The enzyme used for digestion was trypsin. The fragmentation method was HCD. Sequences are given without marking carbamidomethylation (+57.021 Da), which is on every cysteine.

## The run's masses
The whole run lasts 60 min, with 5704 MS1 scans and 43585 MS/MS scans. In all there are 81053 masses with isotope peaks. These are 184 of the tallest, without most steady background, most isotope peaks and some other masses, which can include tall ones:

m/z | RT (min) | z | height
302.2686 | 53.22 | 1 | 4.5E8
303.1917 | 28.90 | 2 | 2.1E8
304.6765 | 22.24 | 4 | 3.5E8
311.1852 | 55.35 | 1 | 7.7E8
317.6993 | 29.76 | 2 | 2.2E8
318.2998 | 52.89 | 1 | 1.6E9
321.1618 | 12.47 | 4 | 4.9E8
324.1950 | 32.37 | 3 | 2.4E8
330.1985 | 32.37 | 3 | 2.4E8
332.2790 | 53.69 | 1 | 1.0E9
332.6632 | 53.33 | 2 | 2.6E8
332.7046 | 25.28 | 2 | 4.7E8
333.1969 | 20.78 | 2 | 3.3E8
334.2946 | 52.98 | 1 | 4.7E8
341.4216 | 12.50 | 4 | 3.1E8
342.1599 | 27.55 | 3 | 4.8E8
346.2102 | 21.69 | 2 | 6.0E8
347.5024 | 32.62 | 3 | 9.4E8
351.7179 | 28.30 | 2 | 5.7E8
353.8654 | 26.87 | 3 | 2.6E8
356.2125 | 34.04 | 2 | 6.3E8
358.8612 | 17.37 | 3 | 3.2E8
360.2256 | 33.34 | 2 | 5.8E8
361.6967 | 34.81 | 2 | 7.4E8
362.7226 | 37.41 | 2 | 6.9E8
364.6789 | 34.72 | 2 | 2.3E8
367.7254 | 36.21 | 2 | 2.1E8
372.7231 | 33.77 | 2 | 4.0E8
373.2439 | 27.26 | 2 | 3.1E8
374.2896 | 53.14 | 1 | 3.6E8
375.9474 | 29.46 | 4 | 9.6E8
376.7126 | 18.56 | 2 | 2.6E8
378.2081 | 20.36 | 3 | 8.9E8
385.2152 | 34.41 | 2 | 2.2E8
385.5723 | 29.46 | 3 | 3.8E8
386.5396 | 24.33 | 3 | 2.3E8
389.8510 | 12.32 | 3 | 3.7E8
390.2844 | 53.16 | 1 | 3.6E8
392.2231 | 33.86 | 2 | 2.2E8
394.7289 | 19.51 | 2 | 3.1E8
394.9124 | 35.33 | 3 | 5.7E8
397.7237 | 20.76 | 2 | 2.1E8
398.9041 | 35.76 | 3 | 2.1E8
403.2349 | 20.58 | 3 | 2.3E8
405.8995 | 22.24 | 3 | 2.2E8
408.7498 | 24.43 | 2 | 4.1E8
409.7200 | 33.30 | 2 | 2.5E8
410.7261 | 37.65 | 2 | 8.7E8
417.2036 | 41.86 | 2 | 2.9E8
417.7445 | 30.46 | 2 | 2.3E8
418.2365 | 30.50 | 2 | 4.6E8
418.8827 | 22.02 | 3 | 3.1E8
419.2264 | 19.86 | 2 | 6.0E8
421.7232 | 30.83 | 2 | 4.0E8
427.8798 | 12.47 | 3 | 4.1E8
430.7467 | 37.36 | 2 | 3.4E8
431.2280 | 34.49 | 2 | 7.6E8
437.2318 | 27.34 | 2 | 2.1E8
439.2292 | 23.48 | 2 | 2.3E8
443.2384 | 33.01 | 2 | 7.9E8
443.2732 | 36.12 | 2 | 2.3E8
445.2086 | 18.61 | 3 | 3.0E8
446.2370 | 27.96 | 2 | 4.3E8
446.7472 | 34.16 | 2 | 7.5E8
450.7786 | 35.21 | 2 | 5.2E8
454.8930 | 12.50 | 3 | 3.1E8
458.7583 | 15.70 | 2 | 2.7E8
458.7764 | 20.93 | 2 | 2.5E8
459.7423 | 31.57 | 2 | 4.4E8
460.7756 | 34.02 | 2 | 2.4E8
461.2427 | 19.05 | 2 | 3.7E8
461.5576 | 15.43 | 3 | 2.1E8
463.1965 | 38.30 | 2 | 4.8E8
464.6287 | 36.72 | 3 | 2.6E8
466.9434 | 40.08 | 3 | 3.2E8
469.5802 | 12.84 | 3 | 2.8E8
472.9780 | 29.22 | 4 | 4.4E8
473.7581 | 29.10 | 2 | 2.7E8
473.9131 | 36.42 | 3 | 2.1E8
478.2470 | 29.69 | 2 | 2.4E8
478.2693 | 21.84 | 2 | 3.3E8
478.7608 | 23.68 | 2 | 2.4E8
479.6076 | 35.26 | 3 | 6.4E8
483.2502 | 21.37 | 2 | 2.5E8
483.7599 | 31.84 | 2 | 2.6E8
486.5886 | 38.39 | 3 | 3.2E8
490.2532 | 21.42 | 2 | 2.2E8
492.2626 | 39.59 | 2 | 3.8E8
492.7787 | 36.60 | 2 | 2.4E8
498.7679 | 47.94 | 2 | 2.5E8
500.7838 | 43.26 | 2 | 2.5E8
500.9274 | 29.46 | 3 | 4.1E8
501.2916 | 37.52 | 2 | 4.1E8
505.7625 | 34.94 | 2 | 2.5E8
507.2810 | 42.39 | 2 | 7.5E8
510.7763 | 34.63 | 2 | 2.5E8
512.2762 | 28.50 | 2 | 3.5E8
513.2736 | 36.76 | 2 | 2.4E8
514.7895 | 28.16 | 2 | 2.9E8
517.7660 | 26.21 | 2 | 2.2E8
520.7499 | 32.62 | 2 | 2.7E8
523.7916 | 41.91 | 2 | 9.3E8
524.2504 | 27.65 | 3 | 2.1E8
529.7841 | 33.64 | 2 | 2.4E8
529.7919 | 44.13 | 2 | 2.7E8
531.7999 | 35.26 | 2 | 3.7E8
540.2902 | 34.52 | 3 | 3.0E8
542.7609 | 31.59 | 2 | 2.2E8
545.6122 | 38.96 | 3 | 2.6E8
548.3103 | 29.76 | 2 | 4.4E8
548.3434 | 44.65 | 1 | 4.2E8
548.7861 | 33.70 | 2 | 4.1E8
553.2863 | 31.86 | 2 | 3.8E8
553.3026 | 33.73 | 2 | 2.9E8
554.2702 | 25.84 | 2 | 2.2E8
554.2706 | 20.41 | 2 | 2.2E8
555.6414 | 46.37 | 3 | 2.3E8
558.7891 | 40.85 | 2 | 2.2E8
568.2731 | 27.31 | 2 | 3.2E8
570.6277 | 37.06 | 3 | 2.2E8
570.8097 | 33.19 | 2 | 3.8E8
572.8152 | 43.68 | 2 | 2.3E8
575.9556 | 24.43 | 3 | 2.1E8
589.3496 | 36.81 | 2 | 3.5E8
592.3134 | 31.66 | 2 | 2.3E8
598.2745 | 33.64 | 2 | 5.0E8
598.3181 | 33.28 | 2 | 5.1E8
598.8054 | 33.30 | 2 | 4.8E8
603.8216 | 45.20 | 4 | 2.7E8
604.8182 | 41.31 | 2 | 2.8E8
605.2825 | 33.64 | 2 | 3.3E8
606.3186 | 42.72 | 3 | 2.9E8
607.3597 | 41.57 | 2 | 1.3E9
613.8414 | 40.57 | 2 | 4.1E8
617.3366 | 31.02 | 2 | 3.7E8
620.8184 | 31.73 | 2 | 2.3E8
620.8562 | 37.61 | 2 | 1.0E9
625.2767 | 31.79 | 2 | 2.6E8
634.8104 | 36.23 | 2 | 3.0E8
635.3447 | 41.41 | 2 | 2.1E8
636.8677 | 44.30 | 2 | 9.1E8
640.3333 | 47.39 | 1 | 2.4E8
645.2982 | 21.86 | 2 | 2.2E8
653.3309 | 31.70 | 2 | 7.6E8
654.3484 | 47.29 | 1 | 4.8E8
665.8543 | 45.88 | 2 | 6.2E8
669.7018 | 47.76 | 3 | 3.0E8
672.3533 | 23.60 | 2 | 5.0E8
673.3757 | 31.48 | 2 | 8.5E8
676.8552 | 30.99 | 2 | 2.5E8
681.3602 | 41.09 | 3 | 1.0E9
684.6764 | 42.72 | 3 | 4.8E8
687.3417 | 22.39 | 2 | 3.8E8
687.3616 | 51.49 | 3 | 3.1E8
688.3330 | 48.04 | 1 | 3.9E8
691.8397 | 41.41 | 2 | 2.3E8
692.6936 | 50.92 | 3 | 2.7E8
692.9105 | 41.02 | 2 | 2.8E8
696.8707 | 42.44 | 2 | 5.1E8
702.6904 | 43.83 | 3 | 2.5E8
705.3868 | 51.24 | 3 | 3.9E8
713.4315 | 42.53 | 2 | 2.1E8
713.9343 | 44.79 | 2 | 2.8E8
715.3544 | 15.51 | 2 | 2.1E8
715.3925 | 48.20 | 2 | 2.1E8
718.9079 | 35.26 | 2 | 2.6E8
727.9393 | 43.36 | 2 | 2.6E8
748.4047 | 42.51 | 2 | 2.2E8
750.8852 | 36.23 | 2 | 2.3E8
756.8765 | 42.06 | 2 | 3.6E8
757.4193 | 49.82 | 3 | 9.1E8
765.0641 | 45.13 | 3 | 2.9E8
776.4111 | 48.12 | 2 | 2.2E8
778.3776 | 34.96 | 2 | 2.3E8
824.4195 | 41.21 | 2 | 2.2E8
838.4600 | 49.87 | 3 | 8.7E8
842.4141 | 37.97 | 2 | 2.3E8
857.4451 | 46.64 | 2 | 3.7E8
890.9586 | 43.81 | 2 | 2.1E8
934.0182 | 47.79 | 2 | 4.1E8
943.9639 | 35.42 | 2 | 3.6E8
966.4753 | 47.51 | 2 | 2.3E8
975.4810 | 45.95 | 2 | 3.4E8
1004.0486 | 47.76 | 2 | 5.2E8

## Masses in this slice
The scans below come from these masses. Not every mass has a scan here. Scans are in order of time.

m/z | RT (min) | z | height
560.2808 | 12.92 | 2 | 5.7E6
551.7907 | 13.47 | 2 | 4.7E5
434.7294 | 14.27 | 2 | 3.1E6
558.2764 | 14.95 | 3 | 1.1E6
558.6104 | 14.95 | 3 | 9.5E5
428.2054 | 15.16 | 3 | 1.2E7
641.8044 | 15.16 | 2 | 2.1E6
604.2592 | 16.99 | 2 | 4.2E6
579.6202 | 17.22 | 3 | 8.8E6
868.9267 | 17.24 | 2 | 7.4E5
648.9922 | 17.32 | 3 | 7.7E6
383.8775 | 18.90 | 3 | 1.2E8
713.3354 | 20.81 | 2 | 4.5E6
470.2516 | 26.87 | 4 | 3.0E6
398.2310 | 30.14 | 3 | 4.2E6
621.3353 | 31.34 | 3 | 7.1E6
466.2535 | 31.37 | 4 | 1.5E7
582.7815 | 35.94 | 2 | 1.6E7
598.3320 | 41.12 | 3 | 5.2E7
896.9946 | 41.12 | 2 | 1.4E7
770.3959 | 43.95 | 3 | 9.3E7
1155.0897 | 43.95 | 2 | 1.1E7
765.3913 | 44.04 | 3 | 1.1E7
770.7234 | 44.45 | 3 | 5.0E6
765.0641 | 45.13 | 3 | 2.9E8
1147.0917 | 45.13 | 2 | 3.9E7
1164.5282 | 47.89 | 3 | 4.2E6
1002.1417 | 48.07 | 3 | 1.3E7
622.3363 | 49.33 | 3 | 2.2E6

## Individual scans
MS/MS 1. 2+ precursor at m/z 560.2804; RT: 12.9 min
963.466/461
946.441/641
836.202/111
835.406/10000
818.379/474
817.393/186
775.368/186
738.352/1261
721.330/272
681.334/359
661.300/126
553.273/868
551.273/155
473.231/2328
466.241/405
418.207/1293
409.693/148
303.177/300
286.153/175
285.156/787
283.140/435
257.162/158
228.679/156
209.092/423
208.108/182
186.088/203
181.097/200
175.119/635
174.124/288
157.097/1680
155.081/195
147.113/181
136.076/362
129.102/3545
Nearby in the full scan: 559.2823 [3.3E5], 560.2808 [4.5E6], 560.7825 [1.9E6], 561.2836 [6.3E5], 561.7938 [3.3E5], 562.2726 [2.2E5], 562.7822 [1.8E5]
Hits: {"GVQPGQSYQR": "very high, 99%"}
Assigned peaks:
129.102,a2+
136.076,Imm-Y
155.081,int(PG)
157.097,b2+
175.119,y1+
186.088,int(GQ)
257.162,a3+
283.140,int(QPG)
285.156,b3+
286.153,y2-NH3+
303.177,y2+
409.693,y7-NH3++
418.207,y7++
466.241,y3+
473.231,y8-H2O++
551.273,precursor-H2O++
553.273,y4+
681.334,y5+
721.330,y6-NH3+
738.352,y6+
818.379,y7-NH3+
835.406,y7+
946.441,y8-NH3+
963.466,y8+

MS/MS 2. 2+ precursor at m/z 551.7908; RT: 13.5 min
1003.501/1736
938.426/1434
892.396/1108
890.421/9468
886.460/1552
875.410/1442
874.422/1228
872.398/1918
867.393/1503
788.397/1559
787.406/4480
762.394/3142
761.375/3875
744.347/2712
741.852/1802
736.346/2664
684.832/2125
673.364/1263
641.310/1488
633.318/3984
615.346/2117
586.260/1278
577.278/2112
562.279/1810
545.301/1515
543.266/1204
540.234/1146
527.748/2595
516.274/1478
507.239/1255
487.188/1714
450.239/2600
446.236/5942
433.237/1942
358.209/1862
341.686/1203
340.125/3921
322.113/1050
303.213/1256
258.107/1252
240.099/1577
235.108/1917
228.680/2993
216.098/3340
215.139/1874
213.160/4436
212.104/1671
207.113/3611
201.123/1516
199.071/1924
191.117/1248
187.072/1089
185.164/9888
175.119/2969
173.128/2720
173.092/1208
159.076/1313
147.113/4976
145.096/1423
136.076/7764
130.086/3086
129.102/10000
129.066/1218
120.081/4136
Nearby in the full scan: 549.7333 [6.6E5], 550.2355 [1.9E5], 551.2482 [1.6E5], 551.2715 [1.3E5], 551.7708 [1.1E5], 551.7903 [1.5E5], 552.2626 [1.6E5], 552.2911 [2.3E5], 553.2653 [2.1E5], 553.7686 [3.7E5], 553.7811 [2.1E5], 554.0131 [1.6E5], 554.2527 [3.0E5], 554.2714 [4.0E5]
Hits: {"VLEQAEQSAK": "very high, 99%"}
Assigned peaks:
129.102,y1-H2O+
130.086,y1-NH3+
147.113,y1+
185.164,a2+
201.123,y2-NH3+
213.160,b2+
433.237,y4+
562.279,y5+
633.318,y6+
744.347,y7-NH3+
761.375,y7+
872.398,y8-H2O+
890.421,y8+
1003.501,y9+

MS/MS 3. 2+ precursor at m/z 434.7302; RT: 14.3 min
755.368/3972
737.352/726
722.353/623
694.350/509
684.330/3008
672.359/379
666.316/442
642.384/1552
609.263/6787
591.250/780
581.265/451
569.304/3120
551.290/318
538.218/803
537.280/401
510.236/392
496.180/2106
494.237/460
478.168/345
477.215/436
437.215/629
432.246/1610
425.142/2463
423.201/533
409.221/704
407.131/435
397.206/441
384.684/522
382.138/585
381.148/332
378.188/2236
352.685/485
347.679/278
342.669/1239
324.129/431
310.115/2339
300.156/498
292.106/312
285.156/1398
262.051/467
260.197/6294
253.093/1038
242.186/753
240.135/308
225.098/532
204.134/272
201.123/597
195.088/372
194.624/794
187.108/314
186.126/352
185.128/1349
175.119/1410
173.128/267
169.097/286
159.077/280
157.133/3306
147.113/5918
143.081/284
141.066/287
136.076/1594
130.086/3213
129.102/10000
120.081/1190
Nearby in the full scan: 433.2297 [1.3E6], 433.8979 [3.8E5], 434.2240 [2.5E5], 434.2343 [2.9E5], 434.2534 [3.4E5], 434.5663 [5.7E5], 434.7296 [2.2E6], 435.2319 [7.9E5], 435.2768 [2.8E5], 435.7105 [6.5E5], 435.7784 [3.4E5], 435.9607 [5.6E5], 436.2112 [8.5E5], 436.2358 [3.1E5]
Hits: {"LADHGDLK": "very high, 99%"}
Assigned peaks:
129.102,y1-H2O+
130.086,y1-NH3+
147.113,y1+
157.133,a2+
185.128,b2+
195.088,int(HG)
225.098,int(DH-CO)
242.186,y2-H2O+
253.093,int(DH)
260.197,y2+
285.156,y5++
300.156,b3+
310.115,int(DHG)
324.129,int(ADH)
342.669,y6++
378.188,y7++
409.221,a4+
423.201,int(HGDL)
425.142,int(DHGD)
432.246,y4+
437.215,b4+
494.237,b5+
551.290,y5-H2O+
569.304,y5+
581.265,a6+
591.250,b6-H2O+
609.263,b6+
666.316,y6-H2O+
684.330,y6+
694.350,a7+
722.353,b7+
737.352,y7-H2O+
755.368,y7+

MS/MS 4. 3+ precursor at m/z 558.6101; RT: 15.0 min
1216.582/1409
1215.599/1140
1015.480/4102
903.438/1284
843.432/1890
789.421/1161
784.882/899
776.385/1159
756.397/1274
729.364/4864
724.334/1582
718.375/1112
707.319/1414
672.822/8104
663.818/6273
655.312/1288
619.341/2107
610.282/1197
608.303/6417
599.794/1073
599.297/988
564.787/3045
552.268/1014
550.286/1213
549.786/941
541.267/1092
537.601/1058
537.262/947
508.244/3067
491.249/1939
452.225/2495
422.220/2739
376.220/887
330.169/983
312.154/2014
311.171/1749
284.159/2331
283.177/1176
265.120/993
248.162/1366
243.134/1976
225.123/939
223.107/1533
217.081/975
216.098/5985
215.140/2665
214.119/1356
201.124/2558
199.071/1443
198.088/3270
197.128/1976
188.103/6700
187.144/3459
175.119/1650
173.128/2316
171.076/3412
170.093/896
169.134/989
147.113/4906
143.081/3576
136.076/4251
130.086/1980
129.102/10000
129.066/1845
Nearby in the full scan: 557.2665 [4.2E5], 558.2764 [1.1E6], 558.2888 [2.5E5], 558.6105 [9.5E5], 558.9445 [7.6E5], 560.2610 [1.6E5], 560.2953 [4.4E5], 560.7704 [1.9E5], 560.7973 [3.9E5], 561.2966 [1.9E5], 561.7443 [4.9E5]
Hits: {"NTIESLGDSHKDQTK at M+1": "very high, 99%"}
Assigned peaks:
129.102,y1-H2O+
130.086,y1-NH3+
147.113,y1+
173.128,int(SL-CO)
187.144,int(TI-CO)
188.103,a2+
197.128,int(TI-H2O)
198.088,b2-H2O+
199.071,b2-NH3+
201.124,int(SL)
215.140,int(TI)
216.098,b2+
217.081,int(ES)
225.123,int(IE-H2O)
243.134,int(IE)
248.162,y2+
311.171,b3-H2O+
312.154,b3-NH3+
330.169,int(IES)
376.220,y3+
422.220,y7++
491.249,y4+
508.244,y9++
552.268,precursor-H2O+++
564.787,y10++
599.297,y11-H2O++
599.794,y11-NH3++
608.303,y11++
619.341,y5+
663.818,y12-H2O++
672.822,y12++
729.364,y13++
756.397,y6+
843.432,y7+
1015.480,y9+
1215.599,y11+

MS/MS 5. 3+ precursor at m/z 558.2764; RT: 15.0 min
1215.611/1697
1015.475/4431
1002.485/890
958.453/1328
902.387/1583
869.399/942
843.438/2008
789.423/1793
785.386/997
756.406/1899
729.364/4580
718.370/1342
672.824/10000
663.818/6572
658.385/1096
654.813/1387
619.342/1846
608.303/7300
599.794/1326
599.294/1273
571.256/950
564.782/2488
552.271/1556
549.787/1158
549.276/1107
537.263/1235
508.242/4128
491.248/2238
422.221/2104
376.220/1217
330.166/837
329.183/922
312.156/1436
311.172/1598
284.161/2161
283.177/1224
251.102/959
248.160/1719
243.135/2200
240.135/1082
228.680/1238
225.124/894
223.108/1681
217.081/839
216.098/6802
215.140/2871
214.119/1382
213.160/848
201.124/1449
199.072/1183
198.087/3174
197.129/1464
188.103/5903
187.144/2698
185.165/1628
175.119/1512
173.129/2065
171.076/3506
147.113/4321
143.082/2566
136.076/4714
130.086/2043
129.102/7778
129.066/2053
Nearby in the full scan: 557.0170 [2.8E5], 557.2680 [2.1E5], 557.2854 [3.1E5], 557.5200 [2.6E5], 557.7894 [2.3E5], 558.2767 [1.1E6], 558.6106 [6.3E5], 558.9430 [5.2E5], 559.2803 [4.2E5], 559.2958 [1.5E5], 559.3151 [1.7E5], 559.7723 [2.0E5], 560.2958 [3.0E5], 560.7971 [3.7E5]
Hits: {"NTIESLGDSHKDQTK": "very high, 99%"}
Assigned peaks:
129.102,y1-H2O+
130.086,y1-NH3+
147.113,y1+
173.129,int(SL-CO)
187.144,int(TI-CO)
188.103,a2+
197.129,int(TI-H2O)
198.087,b2-H2O+
199.072,b2-NH3+
201.124,int(SL)
215.140,int(TI)
216.098,b2+
217.081,int(ES)
225.124,int(IE-H2O)
243.135,int(IE)
248.160,y2+
311.172,b3-H2O+
312.156,b3-NH3+
329.183,b3+
330.166,int(IES)
376.220,y3+
422.221,y7++
491.248,y4+
508.242,y9++
552.271,precursor-H2O+++
564.782,y10++
599.294,y11-H2O++
599.794,y11-NH3++
608.303,y11++
619.342,y5+
663.818,y12-H2O++
672.824,y12++
729.364,y13++
756.406,y6+
843.438,y7+
958.453,y8+
1015.475,y9+
1215.611,y11+

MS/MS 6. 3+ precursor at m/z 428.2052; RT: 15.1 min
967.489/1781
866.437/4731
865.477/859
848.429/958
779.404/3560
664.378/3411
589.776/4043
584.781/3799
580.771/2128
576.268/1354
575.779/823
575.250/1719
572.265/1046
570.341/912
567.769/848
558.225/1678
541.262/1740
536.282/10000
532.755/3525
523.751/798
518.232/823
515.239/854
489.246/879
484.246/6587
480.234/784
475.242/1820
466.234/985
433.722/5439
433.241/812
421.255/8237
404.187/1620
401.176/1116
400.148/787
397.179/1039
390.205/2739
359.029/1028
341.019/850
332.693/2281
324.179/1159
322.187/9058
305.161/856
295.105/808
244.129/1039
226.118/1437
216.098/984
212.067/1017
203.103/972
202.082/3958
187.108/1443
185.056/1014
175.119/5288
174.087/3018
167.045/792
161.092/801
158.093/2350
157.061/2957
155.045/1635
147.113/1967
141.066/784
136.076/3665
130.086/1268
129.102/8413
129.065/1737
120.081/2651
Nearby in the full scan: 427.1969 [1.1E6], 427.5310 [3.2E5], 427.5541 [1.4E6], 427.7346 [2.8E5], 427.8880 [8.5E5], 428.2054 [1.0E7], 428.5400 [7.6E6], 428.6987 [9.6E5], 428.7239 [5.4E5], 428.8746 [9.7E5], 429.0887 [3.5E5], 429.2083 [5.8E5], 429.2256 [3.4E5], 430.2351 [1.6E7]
Hits: {"NSNTSDKDVFR": "very high, 99%"}
Assigned peaks:
120.081,Imm-F
158.093,y1-NH3+
174.087,a2+
175.119,y1+
185.056,b2-NH3+
202.082,b2+
216.098,int(NT)
244.129,int(DK)
305.161,y2-NH3+
322.187,y2+
324.179,y5-NH3++
332.693,y5++
390.205,y6++
400.148,b4-NH3+
421.255,y3+
433.722,y7++
475.242,y8-H2O++
484.246,y8++
532.755,y9-NH3++
536.282,y4+
541.262,y9++
575.779,y10-H2O++
576.268,y10-NH3++
584.781,y10++
664.378,y5+
779.404,y6+
848.429,y7-H2O+
866.437,y7+
967.489,y8+

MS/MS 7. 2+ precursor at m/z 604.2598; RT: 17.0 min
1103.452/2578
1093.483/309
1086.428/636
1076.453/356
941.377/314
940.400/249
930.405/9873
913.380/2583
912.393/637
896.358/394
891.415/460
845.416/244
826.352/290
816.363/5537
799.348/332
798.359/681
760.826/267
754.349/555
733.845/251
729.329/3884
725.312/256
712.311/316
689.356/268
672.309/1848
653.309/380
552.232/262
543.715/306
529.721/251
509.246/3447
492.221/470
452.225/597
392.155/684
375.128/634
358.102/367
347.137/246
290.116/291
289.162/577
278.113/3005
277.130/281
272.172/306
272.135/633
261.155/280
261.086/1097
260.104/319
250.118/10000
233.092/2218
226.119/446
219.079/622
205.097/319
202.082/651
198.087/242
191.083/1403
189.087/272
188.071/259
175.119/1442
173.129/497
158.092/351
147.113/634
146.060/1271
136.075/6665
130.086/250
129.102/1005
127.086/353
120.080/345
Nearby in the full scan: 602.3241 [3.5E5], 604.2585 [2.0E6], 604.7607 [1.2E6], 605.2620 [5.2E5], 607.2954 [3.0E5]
Hits: {"NYNSGYGYNR": "very high, 99%"}
Assigned peaks:
136.075,Imm-Y
158.092,y1-NH3+
175.119,y1+
202.082,int(NS)
250.118,a2+
260.104,b2-H2O+
261.086,b2-NH3+
272.135,y2-NH3+
278.113,b2+
289.162,y2+
375.128,b3-NH3+
392.155,b3+
452.225,y3+
492.221,y4-NH3+
509.246,y4+
672.309,y5+
712.311,y6-NH3+
729.329,y6+
798.359,y7-H2O+
816.363,y7+
912.393,y8-H2O+
913.380,y8-NH3+
930.405,y8+

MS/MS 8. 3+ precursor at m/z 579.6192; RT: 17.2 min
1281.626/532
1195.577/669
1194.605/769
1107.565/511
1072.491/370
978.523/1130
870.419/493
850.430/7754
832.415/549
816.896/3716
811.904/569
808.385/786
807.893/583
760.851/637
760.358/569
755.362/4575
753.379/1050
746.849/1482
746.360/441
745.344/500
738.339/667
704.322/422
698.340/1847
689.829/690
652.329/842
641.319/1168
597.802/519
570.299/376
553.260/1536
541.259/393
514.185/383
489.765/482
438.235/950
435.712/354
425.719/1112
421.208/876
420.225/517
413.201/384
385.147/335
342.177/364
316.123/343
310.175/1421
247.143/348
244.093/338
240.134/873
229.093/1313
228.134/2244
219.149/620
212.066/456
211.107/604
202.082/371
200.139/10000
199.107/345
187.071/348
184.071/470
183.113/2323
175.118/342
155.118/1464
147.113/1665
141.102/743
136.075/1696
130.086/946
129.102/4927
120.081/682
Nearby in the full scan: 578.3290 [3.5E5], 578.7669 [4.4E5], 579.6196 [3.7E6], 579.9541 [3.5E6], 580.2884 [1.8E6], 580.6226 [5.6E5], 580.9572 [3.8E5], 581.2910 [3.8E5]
Hits: {"NLNNSSEKPTVDQYK": "very high, 99%"}
Assigned peaks:
129.102,y1-H2O+
130.086,y1-NH3+
136.075,Imm-Y
147.113,y1+
184.071,int(NS-H2O)
199.107,int(PT)
200.139,a2+
202.082,int(NS)
211.107,b2-NH3+
228.134,b2+
229.093,int(NN)
244.093,int(DQ)
310.175,y2+
316.123,int(NNS)
342.177,b3+
413.201,int(PTVD)
420.225,y3-H2O+
421.208,y3-NH3+
425.719,y7++
438.235,y3+
489.765,y8++
541.259,int(PTVDQ)
553.260,y4+
597.802,y10++
641.319,y11++
652.329,y5+
689.829,y12-NH3++
698.340,y12++
704.322,int(PTVDQY)
746.360,y13-H2O++
746.849,y13-NH3++
753.379,y6+
755.362,y13++
811.904,y14++
832.415,y7-H2O+
850.430,y7+
978.523,y8+
1107.565,y9+
1194.605,y10+
1281.626,y11+

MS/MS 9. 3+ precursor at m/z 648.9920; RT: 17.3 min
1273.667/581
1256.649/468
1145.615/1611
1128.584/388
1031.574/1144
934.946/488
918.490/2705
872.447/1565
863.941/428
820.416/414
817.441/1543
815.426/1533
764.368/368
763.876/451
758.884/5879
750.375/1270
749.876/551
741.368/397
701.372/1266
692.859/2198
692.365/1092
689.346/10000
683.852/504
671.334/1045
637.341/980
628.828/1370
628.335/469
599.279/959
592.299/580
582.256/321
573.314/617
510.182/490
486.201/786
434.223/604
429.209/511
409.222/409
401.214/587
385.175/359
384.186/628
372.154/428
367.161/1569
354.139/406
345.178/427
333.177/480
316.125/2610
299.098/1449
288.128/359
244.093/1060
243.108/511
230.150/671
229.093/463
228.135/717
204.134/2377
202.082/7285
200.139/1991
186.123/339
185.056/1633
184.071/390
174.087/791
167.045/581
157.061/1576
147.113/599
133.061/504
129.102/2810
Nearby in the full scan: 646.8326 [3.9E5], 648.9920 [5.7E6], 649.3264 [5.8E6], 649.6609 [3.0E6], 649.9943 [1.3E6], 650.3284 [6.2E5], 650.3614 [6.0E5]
Hits: {"SNNIDQQNLTKPGTTEGK": "very high, 99%"}
Assigned peaks:
129.102,y1-H2O+
147.113,y1+
174.087,a2+
184.071,b2-H2O+
185.056,b2-NH3+
186.123,y2-H2O+
200.139,int(NI-CO)
202.082,b2+
204.134,y2+
228.135,int(NI)
229.093,int(NN)
230.150,int(TK)
243.108,int(QN)
244.093,int(DQ)
288.128,a3+
299.098,b3-NH3+
316.125,b3+
333.177,y3+
345.178,y7++
372.154,int(DQQ)
401.214,a4+
409.222,y8++
429.209,b4+
434.223,y4+
573.314,y11++
592.299,y6+
628.335,y12-H2O++
628.828,y12-NH3++
637.341,y12++
671.334,y7-H2O+
689.346,y7+
692.365,y13-H2O++
692.859,y13-NH3++
701.372,y13++
749.876,y14-H2O++
750.375,y14-NH3++
758.884,y14++
815.426,y15++
817.441,y8+
863.941,y16-NH3++
872.447,y16++
918.490,y9+
1031.574,y10+
1128.584,y11-NH3+
1145.615,y11+
1256.649,y12-NH3+
1273.667,y12+

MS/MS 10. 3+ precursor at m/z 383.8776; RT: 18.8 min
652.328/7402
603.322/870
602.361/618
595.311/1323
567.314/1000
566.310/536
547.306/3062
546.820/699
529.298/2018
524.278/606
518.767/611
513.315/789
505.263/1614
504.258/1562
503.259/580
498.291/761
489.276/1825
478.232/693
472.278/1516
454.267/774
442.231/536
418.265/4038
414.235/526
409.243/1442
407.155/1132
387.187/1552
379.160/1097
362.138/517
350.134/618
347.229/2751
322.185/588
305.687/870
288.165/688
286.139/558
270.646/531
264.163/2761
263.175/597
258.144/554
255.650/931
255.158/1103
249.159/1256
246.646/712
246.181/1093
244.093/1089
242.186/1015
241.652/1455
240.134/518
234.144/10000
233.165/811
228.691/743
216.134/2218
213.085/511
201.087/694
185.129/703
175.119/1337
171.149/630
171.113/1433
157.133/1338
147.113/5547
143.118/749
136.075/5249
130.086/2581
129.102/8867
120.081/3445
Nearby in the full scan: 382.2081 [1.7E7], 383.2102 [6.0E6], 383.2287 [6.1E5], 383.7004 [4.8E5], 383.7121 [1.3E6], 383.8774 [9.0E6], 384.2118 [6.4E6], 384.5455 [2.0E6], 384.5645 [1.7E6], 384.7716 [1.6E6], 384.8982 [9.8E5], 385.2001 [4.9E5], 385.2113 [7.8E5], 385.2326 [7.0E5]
Hits: {"LKETMEAISK": "very high, 99%"}
Assigned peaks:
129.102,y1-H2O+
130.086,y1-NH3+
147.113,y1+
216.134,y2-H2O+
234.144,y2+
242.186,b2+
347.229,y3+
362.138,int(ETM)
418.265,y4+
454.267,b4-H2O+
472.278,b4+
518.767,y9++
529.298,y5-H2O+
547.306,y5+
603.322,b5+

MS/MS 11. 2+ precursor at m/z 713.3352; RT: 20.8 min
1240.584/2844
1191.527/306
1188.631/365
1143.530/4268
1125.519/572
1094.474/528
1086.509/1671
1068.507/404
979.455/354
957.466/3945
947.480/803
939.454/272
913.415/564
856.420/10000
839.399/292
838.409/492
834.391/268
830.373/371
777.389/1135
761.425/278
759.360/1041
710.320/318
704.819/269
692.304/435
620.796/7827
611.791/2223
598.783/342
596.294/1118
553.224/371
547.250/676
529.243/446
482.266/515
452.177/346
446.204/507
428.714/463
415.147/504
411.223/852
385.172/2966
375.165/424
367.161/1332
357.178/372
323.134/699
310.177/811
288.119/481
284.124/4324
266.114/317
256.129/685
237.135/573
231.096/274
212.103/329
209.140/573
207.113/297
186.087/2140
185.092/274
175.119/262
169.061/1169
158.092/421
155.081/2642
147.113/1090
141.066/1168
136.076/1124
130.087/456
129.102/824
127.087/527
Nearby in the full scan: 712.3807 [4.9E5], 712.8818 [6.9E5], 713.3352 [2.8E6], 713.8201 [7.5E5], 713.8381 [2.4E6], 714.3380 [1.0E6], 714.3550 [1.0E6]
Hits: {"ANPGETPYNATYK": "very high, 99%"}
Assigned peaks:
127.087,int(PG-CO)
129.102,y1-H2O+
130.087,y1-NH3+
136.076,Imm-Y
147.113,y1+
155.081,int(PG)
158.092,a2+
169.061,b2-NH3+
186.087,b2+
212.103,int(NP)
231.096,int(ET)
266.114,b3-NH3+
284.124,int(PGE)
288.119,int(GET)
310.177,y2+
323.134,b4-NH3+
375.165,int(PYN)
385.172,int(PGET)
411.223,y3+
428.714,y7++
446.204,int(PYNA)
452.177,b5-NH3+
547.250,int(PYNAT)
553.224,b6-NH3+
611.791,y11-H2O++
620.796,y11++
704.819,precursor-NH3++
759.360,y6+
830.373,b8+
838.409,y7-H2O+
839.399,y7-NH3+
856.420,y7+
939.454,y8-H2O+
957.466,y8+
1068.507,y9-H2O+
1086.509,y9+
1125.519,y10-H2O+
1143.530,y10+
1240.584,y11+

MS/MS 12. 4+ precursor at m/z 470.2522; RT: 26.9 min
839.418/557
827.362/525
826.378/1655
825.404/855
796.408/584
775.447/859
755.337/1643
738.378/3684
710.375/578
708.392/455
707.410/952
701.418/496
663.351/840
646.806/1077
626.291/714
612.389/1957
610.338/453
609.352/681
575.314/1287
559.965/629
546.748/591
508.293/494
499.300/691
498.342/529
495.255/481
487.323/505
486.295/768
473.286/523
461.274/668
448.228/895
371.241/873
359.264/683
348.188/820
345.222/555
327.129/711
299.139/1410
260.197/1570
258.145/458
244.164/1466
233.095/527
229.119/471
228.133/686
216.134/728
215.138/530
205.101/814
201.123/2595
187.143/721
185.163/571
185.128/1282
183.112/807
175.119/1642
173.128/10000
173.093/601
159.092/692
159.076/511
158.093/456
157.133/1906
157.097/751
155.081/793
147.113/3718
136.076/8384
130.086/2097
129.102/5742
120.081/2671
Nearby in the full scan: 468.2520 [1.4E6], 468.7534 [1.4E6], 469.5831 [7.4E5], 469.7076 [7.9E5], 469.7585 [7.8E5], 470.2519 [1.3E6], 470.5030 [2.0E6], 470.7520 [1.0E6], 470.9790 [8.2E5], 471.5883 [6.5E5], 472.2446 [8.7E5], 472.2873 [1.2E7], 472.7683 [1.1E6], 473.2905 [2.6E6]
Hits: {"SLSKEEM[Oxidation]KEVDVQVLK": "high, 90%"}
Assigned peaks:
129.102,y1-H2O+
130.086,y1-NH3+
147.113,y1+
173.128,a2+
183.112,b2-H2O+
201.123,b2+
244.164,y4++
260.197,y2+
359.264,y3+
487.323,y4+
559.965,y14+++
646.806,b11++
701.418,y6+

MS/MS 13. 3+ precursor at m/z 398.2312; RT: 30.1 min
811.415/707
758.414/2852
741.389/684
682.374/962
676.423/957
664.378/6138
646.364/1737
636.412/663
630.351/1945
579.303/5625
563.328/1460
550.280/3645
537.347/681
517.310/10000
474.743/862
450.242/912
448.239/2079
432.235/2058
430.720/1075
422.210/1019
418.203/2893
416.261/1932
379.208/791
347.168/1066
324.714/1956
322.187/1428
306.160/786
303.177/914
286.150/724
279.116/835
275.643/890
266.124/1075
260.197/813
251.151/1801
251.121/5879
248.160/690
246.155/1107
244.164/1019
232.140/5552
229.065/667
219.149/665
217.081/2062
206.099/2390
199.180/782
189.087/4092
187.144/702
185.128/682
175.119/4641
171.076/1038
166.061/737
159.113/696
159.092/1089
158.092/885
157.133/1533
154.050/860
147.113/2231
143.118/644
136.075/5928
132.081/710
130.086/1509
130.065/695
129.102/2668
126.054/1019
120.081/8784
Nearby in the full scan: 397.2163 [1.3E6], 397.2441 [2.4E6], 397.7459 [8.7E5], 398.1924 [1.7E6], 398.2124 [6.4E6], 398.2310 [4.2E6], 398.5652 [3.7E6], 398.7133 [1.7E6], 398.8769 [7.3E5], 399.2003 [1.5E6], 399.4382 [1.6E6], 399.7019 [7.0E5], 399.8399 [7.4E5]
Hits: {"LALHQLVADGR": "very high, 99%"}
Assigned peaks:
157.133,a2+
158.092,y1-NH3+
175.119,y1+
185.128,b2+
232.140,y2+
322.187,int(ALH)
347.168,y3+
379.208,int(LHQ)
418.203,y4+
448.239,y8++
450.242,int(ALHQ)
563.328,b5+
630.351,y6+
741.389,y7-NH3+
758.414,y7+

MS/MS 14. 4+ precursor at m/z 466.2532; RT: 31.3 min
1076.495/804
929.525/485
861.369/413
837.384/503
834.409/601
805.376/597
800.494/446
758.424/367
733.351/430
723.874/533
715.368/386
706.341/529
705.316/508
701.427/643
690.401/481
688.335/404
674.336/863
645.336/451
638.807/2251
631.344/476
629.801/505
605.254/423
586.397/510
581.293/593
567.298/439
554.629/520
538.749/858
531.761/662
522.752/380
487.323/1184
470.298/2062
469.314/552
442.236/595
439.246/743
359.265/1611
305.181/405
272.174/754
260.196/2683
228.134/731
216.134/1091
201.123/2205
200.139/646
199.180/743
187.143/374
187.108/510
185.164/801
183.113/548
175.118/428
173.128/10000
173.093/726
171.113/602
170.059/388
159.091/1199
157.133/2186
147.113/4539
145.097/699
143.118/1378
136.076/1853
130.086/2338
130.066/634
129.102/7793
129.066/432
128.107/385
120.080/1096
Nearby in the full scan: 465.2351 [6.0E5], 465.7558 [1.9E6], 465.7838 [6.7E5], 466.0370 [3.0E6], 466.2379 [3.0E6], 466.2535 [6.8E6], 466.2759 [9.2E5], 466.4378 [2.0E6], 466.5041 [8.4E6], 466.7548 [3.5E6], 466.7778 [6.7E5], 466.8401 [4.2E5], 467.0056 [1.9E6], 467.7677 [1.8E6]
Against scan 12, the neutral mass is about 16.00 Da lighter. Recurring here: scan 12's b2+, y1+, y2+, y3+, y4+ and y6+. Moved by the same mass, divided by the ion's charge: that scan's b11++ to 638.807, y14+++ to 554.629.
Hits: {"SLSKEEMKEVDVQVLK": "very high, 99%"}
Assigned peaks:
129.102,y1-H2O+
130.086,y1-NH3+
147.113,y1+
173.128,a2+
183.113,b2-H2O+
200.139,int(VQ-CO)
201.123,b2+
216.134,int(SK)
228.134,int(VQ)
260.196,y2+
359.265,y3+
469.314,y4-H2O+
470.298,y4-NH3+
487.323,y4+
522.752,b9-H2O++
531.761,b9++
554.629,y14+++
581.293,b10++
586.397,y5+
629.801,b11-H2O++
638.807,b11++
674.336,b6+
688.335,b12++
701.427,y6+
715.368,y12-NH3++
723.874,y12++
800.494,y7+
805.376,b7+
929.525,y8+

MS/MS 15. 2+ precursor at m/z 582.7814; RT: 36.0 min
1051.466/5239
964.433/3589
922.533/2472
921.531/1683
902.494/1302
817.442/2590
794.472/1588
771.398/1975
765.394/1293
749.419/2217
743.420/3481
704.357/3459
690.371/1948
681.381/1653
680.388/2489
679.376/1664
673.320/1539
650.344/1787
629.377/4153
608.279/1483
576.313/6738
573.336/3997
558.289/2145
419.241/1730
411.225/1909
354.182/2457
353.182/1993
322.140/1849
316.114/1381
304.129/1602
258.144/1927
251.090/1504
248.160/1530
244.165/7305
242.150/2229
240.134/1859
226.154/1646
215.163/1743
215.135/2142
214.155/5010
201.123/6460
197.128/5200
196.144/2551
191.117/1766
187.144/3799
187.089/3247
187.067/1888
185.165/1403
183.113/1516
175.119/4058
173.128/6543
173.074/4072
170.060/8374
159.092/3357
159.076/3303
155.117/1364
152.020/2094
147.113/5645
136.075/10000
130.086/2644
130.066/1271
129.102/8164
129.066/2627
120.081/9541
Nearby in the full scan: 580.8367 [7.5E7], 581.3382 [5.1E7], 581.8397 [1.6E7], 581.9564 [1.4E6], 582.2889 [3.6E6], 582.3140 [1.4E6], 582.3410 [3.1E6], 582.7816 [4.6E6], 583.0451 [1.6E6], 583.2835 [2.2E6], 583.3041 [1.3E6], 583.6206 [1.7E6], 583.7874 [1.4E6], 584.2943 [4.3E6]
Hits: {"LSGSFDFYTK": "very high, 99%"}
Assigned peaks:
120.081,Imm-F
129.102,y1-H2O+
130.086,y1-NH3+
136.075,Imm-Y
147.113,y1+
173.128,a2+
183.113,b2-H2O+
201.123,b2+
240.134,b3-H2O+
248.160,y2+
258.144,b3+
411.225,y3+
558.289,y4+
673.320,y5+
964.433,y8+
1051.466,y9+

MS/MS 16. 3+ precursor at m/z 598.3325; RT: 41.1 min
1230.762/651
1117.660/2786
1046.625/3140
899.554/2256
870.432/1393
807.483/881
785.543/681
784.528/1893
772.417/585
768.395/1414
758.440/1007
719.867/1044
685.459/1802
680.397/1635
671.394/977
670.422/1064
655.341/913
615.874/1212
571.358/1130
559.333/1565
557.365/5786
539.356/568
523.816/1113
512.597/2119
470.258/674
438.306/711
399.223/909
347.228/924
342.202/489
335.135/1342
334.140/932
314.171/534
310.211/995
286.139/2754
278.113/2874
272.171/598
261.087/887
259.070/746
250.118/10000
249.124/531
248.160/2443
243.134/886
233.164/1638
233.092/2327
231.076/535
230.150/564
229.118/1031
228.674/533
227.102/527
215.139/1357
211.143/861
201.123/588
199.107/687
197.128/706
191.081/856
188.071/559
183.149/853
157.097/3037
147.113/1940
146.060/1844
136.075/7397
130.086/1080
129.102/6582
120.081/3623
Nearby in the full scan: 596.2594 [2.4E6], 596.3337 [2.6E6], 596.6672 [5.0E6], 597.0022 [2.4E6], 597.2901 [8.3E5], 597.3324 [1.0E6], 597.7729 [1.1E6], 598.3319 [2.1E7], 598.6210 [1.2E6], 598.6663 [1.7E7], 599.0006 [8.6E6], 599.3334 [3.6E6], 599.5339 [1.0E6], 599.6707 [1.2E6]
Hits: {"NYGVELAFDVKPIVTK": "very high, 99%"}
Assigned peaks:
120.081,Imm-F
129.102,y1-H2O+
130.086,y1-NH3+
136.075,Imm-Y
147.113,y1+
157.097,int(GV)
183.149,int(PI-CO)
201.123,int(VT)
211.143,int(PI)
215.139,int(EL-CO)
229.118,int(VE)
230.150,y2-H2O+
243.134,int(EL)
248.160,y2+
250.118,a2+
261.087,b2-NH3+
278.113,b2+
286.139,int(GVE)
310.211,int(PIV)
314.171,int(ELA)
334.140,int(AFD)
335.135,b3+
342.202,int(VEL)
347.228,y3+
399.223,int(GVEL)
438.306,int(VKPI)
523.816,y9++
539.356,y5-H2O+
557.365,y5+
559.333,y10++
615.874,y11++
671.394,y12-H2O++
680.397,y12++
685.459,y6+
758.440,y14++
784.528,y7+
899.554,y8+
1046.625,y9+
1117.660,y10+

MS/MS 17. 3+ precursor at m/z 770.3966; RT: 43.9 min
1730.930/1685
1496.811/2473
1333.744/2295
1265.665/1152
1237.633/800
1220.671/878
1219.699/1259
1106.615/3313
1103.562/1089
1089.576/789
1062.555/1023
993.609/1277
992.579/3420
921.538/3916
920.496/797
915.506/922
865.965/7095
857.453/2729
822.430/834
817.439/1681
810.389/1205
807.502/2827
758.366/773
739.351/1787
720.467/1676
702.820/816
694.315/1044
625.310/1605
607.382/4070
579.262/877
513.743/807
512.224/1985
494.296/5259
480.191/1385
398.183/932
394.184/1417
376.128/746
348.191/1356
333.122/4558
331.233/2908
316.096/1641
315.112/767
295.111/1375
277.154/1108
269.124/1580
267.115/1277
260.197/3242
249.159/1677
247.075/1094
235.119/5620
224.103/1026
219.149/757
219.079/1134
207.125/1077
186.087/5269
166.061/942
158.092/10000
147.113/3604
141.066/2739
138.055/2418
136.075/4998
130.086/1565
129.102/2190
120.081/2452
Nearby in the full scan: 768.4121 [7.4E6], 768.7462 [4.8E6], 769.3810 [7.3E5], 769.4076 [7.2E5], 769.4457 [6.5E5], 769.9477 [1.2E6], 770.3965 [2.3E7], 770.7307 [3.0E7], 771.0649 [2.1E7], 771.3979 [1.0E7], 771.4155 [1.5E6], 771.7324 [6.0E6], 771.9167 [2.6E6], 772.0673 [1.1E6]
Hits: {"NAM[Oxidation]FVPHYNLNANSIIYALK": "very high, 99%"}
Assigned peaks:
120.081,Imm-F
129.102,y1-H2O+
130.086,y1-NH3+
136.075,Imm-Y
147.113,y1+
158.092,a2+
186.087,b2+
207.125,int(PH-CO)
219.079,int(AM[Oxidation])
235.119,int(PH)
249.159,int(IY-CO)
260.197,y2+
267.115,int(M[Oxidation]F-CO)
269.124,b3-CH4SO+
277.154,int(IY)
295.111,int(M[Oxidation]F)
315.112,b3-H2O+
316.096,b3-NH3+
331.233,y3+
333.122,b3+
348.191,int(IYA)
398.183,b7-H2O++
480.191,b4+
494.296,y4+
512.224,int(PHYN)
579.262,b5+
607.382,y5+
625.310,int(PHYNL)
720.467,y6+
739.351,int(PHYNLN)
807.502,y7+
817.439,y14++
857.453,y15-NH3++
865.965,y15++
915.506,y16++
921.538,y8+
992.579,y9+
1062.555,y18++
1106.615,y10+
1219.699,y11+
1333.744,y12+
1496.811,y13+
1730.930,y15+

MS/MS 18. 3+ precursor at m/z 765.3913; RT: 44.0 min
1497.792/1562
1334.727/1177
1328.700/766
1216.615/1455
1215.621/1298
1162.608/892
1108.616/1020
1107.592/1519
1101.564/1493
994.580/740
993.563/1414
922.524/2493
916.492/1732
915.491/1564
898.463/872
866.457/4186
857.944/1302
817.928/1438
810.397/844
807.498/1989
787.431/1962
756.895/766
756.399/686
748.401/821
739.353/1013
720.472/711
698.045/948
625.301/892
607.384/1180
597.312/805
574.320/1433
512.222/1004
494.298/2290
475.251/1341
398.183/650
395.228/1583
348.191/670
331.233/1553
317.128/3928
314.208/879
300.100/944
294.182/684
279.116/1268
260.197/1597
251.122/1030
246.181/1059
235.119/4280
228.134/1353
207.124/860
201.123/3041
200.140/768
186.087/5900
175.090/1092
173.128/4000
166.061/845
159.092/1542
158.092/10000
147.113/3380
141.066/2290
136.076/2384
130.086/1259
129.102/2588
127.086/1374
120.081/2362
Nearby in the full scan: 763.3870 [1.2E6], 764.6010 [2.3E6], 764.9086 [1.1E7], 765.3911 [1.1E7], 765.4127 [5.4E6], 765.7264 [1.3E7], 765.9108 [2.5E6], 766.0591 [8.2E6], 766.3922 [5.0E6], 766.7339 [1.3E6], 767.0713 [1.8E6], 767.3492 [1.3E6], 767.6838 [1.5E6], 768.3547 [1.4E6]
Compared with scan 17, this peptide measures about 15.02 Da lighter. The peaks in common include scan 17's b2+, y1+, y2+, y3+, y4+, y5+, y6+ and y7+.
Hits: {"NAMFVPHYNLNAN[Deamidated]SIIYALK": "very high, 99%"}
Assigned peaks:
120.081,Imm-F
129.102,y1-H2O+
130.086,y1-NH3+
136.076,Imm-Y
147.113,y1+
158.092,a2+
173.128,int(SI-CO)
186.087,b2+
200.140,int(NL-CO)
201.123,int(SI)
207.124,int(PH-CO)
228.134,int(NL)
235.119,int(PH)
251.122,int(MF-CO)
260.197,y2+
279.116,int(MF)
300.100,b3-NH3+
314.208,y3-NH3+
317.128,b3+
331.233,y3+
348.191,int(IYA)
398.183,int(PHY)
494.298,y4+
512.222,int(PHYN)
607.384,y5+
720.472,y6+
739.353,int(PHYNLN)
807.498,y7+
817.928,y14++
857.944,y15-NH3++
866.457,y15++
922.524,y8+
993.563,y9+
1107.592,y10+
1334.727,y12+
1497.792,y13+

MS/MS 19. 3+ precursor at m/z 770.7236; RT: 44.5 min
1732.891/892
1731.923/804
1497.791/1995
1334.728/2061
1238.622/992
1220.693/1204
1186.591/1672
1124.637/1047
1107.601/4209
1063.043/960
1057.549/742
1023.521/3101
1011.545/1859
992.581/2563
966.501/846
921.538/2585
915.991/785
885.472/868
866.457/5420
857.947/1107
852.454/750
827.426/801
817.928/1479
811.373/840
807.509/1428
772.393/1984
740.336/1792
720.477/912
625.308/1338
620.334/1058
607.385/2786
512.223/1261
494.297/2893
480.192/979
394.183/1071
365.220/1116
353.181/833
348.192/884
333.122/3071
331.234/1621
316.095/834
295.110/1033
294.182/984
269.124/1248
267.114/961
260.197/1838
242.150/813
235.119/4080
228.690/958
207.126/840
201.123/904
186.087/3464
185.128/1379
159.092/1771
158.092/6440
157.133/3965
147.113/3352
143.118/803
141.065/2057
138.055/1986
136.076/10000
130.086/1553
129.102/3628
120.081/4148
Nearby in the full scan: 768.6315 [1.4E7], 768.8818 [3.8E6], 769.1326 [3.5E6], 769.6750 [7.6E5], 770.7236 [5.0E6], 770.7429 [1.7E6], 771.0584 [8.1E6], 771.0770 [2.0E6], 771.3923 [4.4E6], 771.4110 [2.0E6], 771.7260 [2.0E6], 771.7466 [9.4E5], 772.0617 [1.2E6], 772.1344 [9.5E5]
Relative to scan 17, this peptide measures about 0.98 Da heavier. Shared peaks include scan 17's y1+, y2+, y3+, y4+, y5+, y7+, y8+ and y9+. Moved by the same mass, divided by the ion's charge: scan 17's y10+ to 1107.601, y11+ to 1220.693, y12+ to 1334.728, y13+ to 1497.791, y14++ to 817.928.
Hits: {"NAM[Oxidation]FVPHYNLN[Deamidated]ANSIIYALK": "very high, 99%"}
Assigned peaks:
120.081,Imm-F
129.102,y1-H2O+
130.086,y1-NH3+
136.076,Imm-Y
147.113,y1+
157.133,int(AL-CO)
158.092,a2+
185.128,int(AL)
186.087,b2+
201.123,int(SI)
207.126,int(PH-CO)
235.119,int(PH)
260.197,y2+
267.114,int(M[Oxidation]F-CO)
269.124,b3-CH4SO+
295.110,int(M[Oxidation]F)
316.095,b3-NH3+
331.234,y3+
333.122,b3+
348.192,int(IYA)
480.192,b4+
494.297,y4+
512.223,int(PHYN)
607.385,y5+
625.308,int(PHYNL)
740.336,int(PHYNLN[Deamidated])
807.509,y7+
817.928,y14++
857.947,y15-NH3++
866.457,y15++
915.991,y16++
921.538,y8+
992.581,y9+
1063.043,y18++
1107.601,y10+
1220.693,y11+
1334.728,y12+
1497.791,y13+
1731.923,y15+

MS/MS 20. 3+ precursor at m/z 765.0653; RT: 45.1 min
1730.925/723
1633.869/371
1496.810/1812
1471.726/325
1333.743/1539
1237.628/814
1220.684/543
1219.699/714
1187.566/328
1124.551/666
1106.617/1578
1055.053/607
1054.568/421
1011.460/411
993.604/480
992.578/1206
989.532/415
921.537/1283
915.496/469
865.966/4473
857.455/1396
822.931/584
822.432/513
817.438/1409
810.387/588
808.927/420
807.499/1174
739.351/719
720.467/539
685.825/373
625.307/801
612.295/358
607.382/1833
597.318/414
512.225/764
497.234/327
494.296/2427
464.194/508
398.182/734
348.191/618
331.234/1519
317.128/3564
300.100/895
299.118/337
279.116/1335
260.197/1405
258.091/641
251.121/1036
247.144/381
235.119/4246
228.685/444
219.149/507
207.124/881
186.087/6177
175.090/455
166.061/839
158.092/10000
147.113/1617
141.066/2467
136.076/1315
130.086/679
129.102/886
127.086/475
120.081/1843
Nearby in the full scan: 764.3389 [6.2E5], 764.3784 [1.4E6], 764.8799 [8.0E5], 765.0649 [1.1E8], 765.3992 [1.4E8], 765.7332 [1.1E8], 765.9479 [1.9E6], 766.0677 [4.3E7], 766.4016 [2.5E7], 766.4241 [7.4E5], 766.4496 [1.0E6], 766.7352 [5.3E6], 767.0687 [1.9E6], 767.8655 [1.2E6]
Compared with scan 18, the neutral mass is about 0.98 Da lighter. The peaks in common include scan 18's b3+, y1+, y2+, y3+, y4+, y5+, y6+ and y7+. Moved by the same mass: that scan's y8+ to 921.537, y9+ to 992.578, y10+ to 1106.617, y12+ to 1333.743, y13+ to 1496.810.
Hits: {"NAMFVPHYNLNANSIIYALK": "very high, 99%"}
Assigned peaks:
120.081,Imm-F
129.102,y1-H2O+
130.086,y1-NH3+
136.076,Imm-Y
147.113,y1+
158.092,a2+
186.087,b2+
207.124,int(PH-CO)
219.149,int(FV-CO)
235.119,int(PH)
247.144,int(FV)
251.121,int(MF-CO)
260.197,y2+
279.116,int(MF)
299.118,b3-H2O+
300.100,b3-NH3+
317.128,b3+
331.234,y3+
348.191,int(IYA)
398.182,int(PHY)
464.194,b4+
494.296,y4+
512.225,int(PHYN)
607.382,y5+
625.307,int(PHYNL)
720.467,y6+
739.351,int(PHYNLN)
807.499,y7+
808.927,y14-NH3++
817.438,y14++
857.455,y15-NH3++
865.966,y15++
915.496,y16++
921.537,y8+
992.578,y9+
1106.617,y10+
1187.566,b10+
1219.699,y11+
1333.743,y12+
1496.810,y13+
1633.869,y14+
1730.925,y15+

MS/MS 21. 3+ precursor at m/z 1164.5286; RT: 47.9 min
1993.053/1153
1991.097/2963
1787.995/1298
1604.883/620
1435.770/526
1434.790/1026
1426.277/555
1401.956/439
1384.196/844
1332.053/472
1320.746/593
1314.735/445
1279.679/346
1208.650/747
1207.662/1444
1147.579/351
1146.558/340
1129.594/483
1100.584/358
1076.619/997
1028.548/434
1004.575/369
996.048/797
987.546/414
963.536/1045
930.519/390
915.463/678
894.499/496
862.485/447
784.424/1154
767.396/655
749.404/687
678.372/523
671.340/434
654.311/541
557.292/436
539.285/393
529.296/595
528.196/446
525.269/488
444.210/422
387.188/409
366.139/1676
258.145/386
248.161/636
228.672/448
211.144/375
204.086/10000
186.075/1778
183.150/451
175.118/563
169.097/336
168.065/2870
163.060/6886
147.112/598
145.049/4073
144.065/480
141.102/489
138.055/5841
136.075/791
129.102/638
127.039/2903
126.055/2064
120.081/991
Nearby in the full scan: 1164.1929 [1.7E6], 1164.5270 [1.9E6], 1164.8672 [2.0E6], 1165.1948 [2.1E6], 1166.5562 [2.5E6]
Hits: {"SGLEGLNLMLTLAN[Glycan:HexNAc2Hex8]ITK at M+1": "high, 90%"}
Assigned peaks:
129.102,y1-H2O+
138.055,ox HexNAc fragment
144.065,ox HexNAc fragment
147.112,y1+
168.065,ox HexNAc-2H2O
186.075,ox HexNAc-H2O
204.086,ox HexNAc
248.161,y2+
258.145,b3+
366.139,ox HexHexNAc
387.188,b4+
444.210,b5+
528.196,ox Hex2HexNAc
529.296,y5-NH3+
539.285,b6-H2O+
557.292,b6+
654.311,b7-NH3+
671.340,b7+
767.396,b8-NH3+
784.424,b8+
894.499,Y0++
915.463,b9+
987.546,y9-NH3+
996.048,Y1++
1004.575,y9+
1028.548,b10+
1129.594,b11+
1787.995,Y0+
1991.097,Y1+

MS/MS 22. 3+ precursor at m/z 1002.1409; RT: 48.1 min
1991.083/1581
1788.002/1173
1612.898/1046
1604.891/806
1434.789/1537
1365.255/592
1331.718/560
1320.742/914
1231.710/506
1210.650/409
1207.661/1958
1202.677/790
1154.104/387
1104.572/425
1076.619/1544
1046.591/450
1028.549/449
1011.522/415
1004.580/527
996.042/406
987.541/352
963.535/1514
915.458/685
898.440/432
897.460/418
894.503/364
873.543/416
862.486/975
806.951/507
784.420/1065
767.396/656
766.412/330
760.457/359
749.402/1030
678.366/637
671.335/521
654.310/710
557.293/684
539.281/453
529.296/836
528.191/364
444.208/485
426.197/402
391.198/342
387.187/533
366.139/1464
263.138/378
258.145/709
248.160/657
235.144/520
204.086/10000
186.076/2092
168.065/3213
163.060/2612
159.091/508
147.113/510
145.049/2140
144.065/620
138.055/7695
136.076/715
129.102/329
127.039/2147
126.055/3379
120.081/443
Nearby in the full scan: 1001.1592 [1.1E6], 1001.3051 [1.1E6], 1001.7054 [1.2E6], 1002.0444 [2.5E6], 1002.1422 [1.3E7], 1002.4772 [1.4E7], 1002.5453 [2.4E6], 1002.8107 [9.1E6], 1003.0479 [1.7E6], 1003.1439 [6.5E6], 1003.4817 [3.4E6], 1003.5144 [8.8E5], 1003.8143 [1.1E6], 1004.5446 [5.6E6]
Hits: {"SGLEGLNLMLTLAN[Glycan:HexNAc2Hex5]ITK": "high, 90%"}
Assigned peaks:
129.102,y1-H2O+
138.055,ox HexNAc fragment
144.065,ox HexNAc fragment
147.113,y1+
168.065,ox HexNAc-2H2O
186.076,ox HexNAc-H2O
204.086,ox HexNAc
248.160,y2+
258.145,b3+
366.139,ox HexHexNAc
387.187,b4+
426.197,b5-H2O+
444.208,b5+
528.191,ox Hex2HexNAc
529.296,y5-NH3+
539.281,b6-H2O+
557.293,b6+
654.310,b7-NH3+
671.335,b7+
760.457,y7+
766.412,b8-H2O+
767.396,b8-NH3+
784.420,b8+
873.543,y8+
894.503,Y0++
898.440,b9-NH3+
915.458,b9+
996.042,Y1++
1004.580,y9+
1011.522,b10-NH3+
1028.549,b10+
1231.710,y11+
1788.002,Y0+
1991.083,Y1+

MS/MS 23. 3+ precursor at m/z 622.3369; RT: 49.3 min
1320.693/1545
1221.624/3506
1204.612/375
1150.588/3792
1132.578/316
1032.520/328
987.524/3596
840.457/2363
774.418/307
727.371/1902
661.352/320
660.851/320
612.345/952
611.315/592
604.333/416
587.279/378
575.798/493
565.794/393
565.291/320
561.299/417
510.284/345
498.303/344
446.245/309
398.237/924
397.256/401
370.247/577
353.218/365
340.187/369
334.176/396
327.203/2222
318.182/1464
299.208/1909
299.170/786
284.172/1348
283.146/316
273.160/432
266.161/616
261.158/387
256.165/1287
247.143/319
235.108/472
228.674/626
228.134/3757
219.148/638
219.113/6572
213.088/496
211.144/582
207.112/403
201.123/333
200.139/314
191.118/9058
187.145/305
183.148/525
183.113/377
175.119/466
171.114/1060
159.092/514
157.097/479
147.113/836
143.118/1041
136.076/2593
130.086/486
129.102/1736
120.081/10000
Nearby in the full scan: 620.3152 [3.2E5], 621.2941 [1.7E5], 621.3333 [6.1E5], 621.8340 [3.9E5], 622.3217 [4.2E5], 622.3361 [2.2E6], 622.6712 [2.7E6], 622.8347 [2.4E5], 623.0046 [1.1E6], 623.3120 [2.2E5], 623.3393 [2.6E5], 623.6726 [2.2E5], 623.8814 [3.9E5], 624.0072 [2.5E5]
Hits: {"AFVAGVVAYFLDNTLHK": "very high, 99%"}
Assigned peaks:
120.081,Imm-F
129.102,y1-H2O+
130.086,y1-NH3+
136.076,Imm-Y
143.118,int(VA-CO)
147.113,y1+
157.097,int(GV)
171.114,int(VA)
191.118,a2+
207.112,int(AY-CO)
219.113,b2+
219.148,int(FV-CO)
228.134,int(VAG)
235.108,int(AY)
247.143,int(FV)
256.165,int(GVV)
261.158,int(FL)
266.161,y2-H2O+
284.172,y2+
318.182,b3+
327.203,int(VAGV)
334.176,int(VAY)
397.256,y3+
498.303,y4+
575.798,y9++
611.315,y10++
612.345,y5+
660.851,y11++
661.352,y11++ M+1
727.371,y6+
774.418,y14++
840.457,y7+
987.524,y8+
1132.578,y9-H2O+
1150.588,y9+
1221.624,y10+
1320.693,y11+

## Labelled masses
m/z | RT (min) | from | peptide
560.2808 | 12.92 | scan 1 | GVQPGQSYQR
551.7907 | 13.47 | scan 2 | VLEQAEQSAK
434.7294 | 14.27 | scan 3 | LADHGDLK
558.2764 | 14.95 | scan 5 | NTIESLGDSHKDQTK
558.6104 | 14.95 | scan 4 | NTIESLGDSHKDQTK at M+1
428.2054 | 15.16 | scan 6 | NSNTSDKDVFR
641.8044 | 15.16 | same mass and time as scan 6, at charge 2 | NSNTSDKDVFR
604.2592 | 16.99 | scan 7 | NYNSGYGYNR
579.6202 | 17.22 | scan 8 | NLNNSSEKPTVDQYK
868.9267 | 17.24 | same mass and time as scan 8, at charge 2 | NLNNSSEKPTVDQYK
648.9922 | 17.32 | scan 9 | SNNIDQQNLTKPGTTEGK
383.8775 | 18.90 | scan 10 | LKETMEAISK
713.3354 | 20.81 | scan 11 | ANPGETPYNATYK
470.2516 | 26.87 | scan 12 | SLSKEEM[Oxidation]KEVDVQVLK
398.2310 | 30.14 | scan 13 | LALHQLVADGR
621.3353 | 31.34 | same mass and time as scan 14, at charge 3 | SLSKEEMKEVDVQVLK
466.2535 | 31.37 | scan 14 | SLSKEEMKEVDVQVLK
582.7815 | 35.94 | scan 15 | LSGSFDFYTK
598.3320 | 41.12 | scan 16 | NYGVELAFDVKPIVTK
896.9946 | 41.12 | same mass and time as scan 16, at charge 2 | NYGVELAFDVKPIVTK
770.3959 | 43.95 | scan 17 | NAM[Oxidation]FVPHYNLNANSIIYALK
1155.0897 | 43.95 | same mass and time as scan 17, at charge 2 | NAM[Oxidation]FVPHYNLNANSIIYALK
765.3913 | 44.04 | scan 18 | NAMFVPHYNLNAN[Deamidated]SIIYALK
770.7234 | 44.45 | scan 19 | NAM[Oxidation]FVPHYNLN[Deamidated]ANSIIYALK
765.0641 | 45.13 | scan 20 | NAMFVPHYNLNANSIIYALK
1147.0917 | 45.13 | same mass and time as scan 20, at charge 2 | NAMFVPHYNLNANSIIYALK
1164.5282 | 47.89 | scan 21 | SGLEGLNLMLTLAN[Glycan:HexNAc2Hex8]ITK at M+1
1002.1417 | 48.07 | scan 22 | SGLEGLNLMLTLAN[Glycan:HexNAc2Hex5]ITK
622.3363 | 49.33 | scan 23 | AFVAGVVAYFLDNTLHK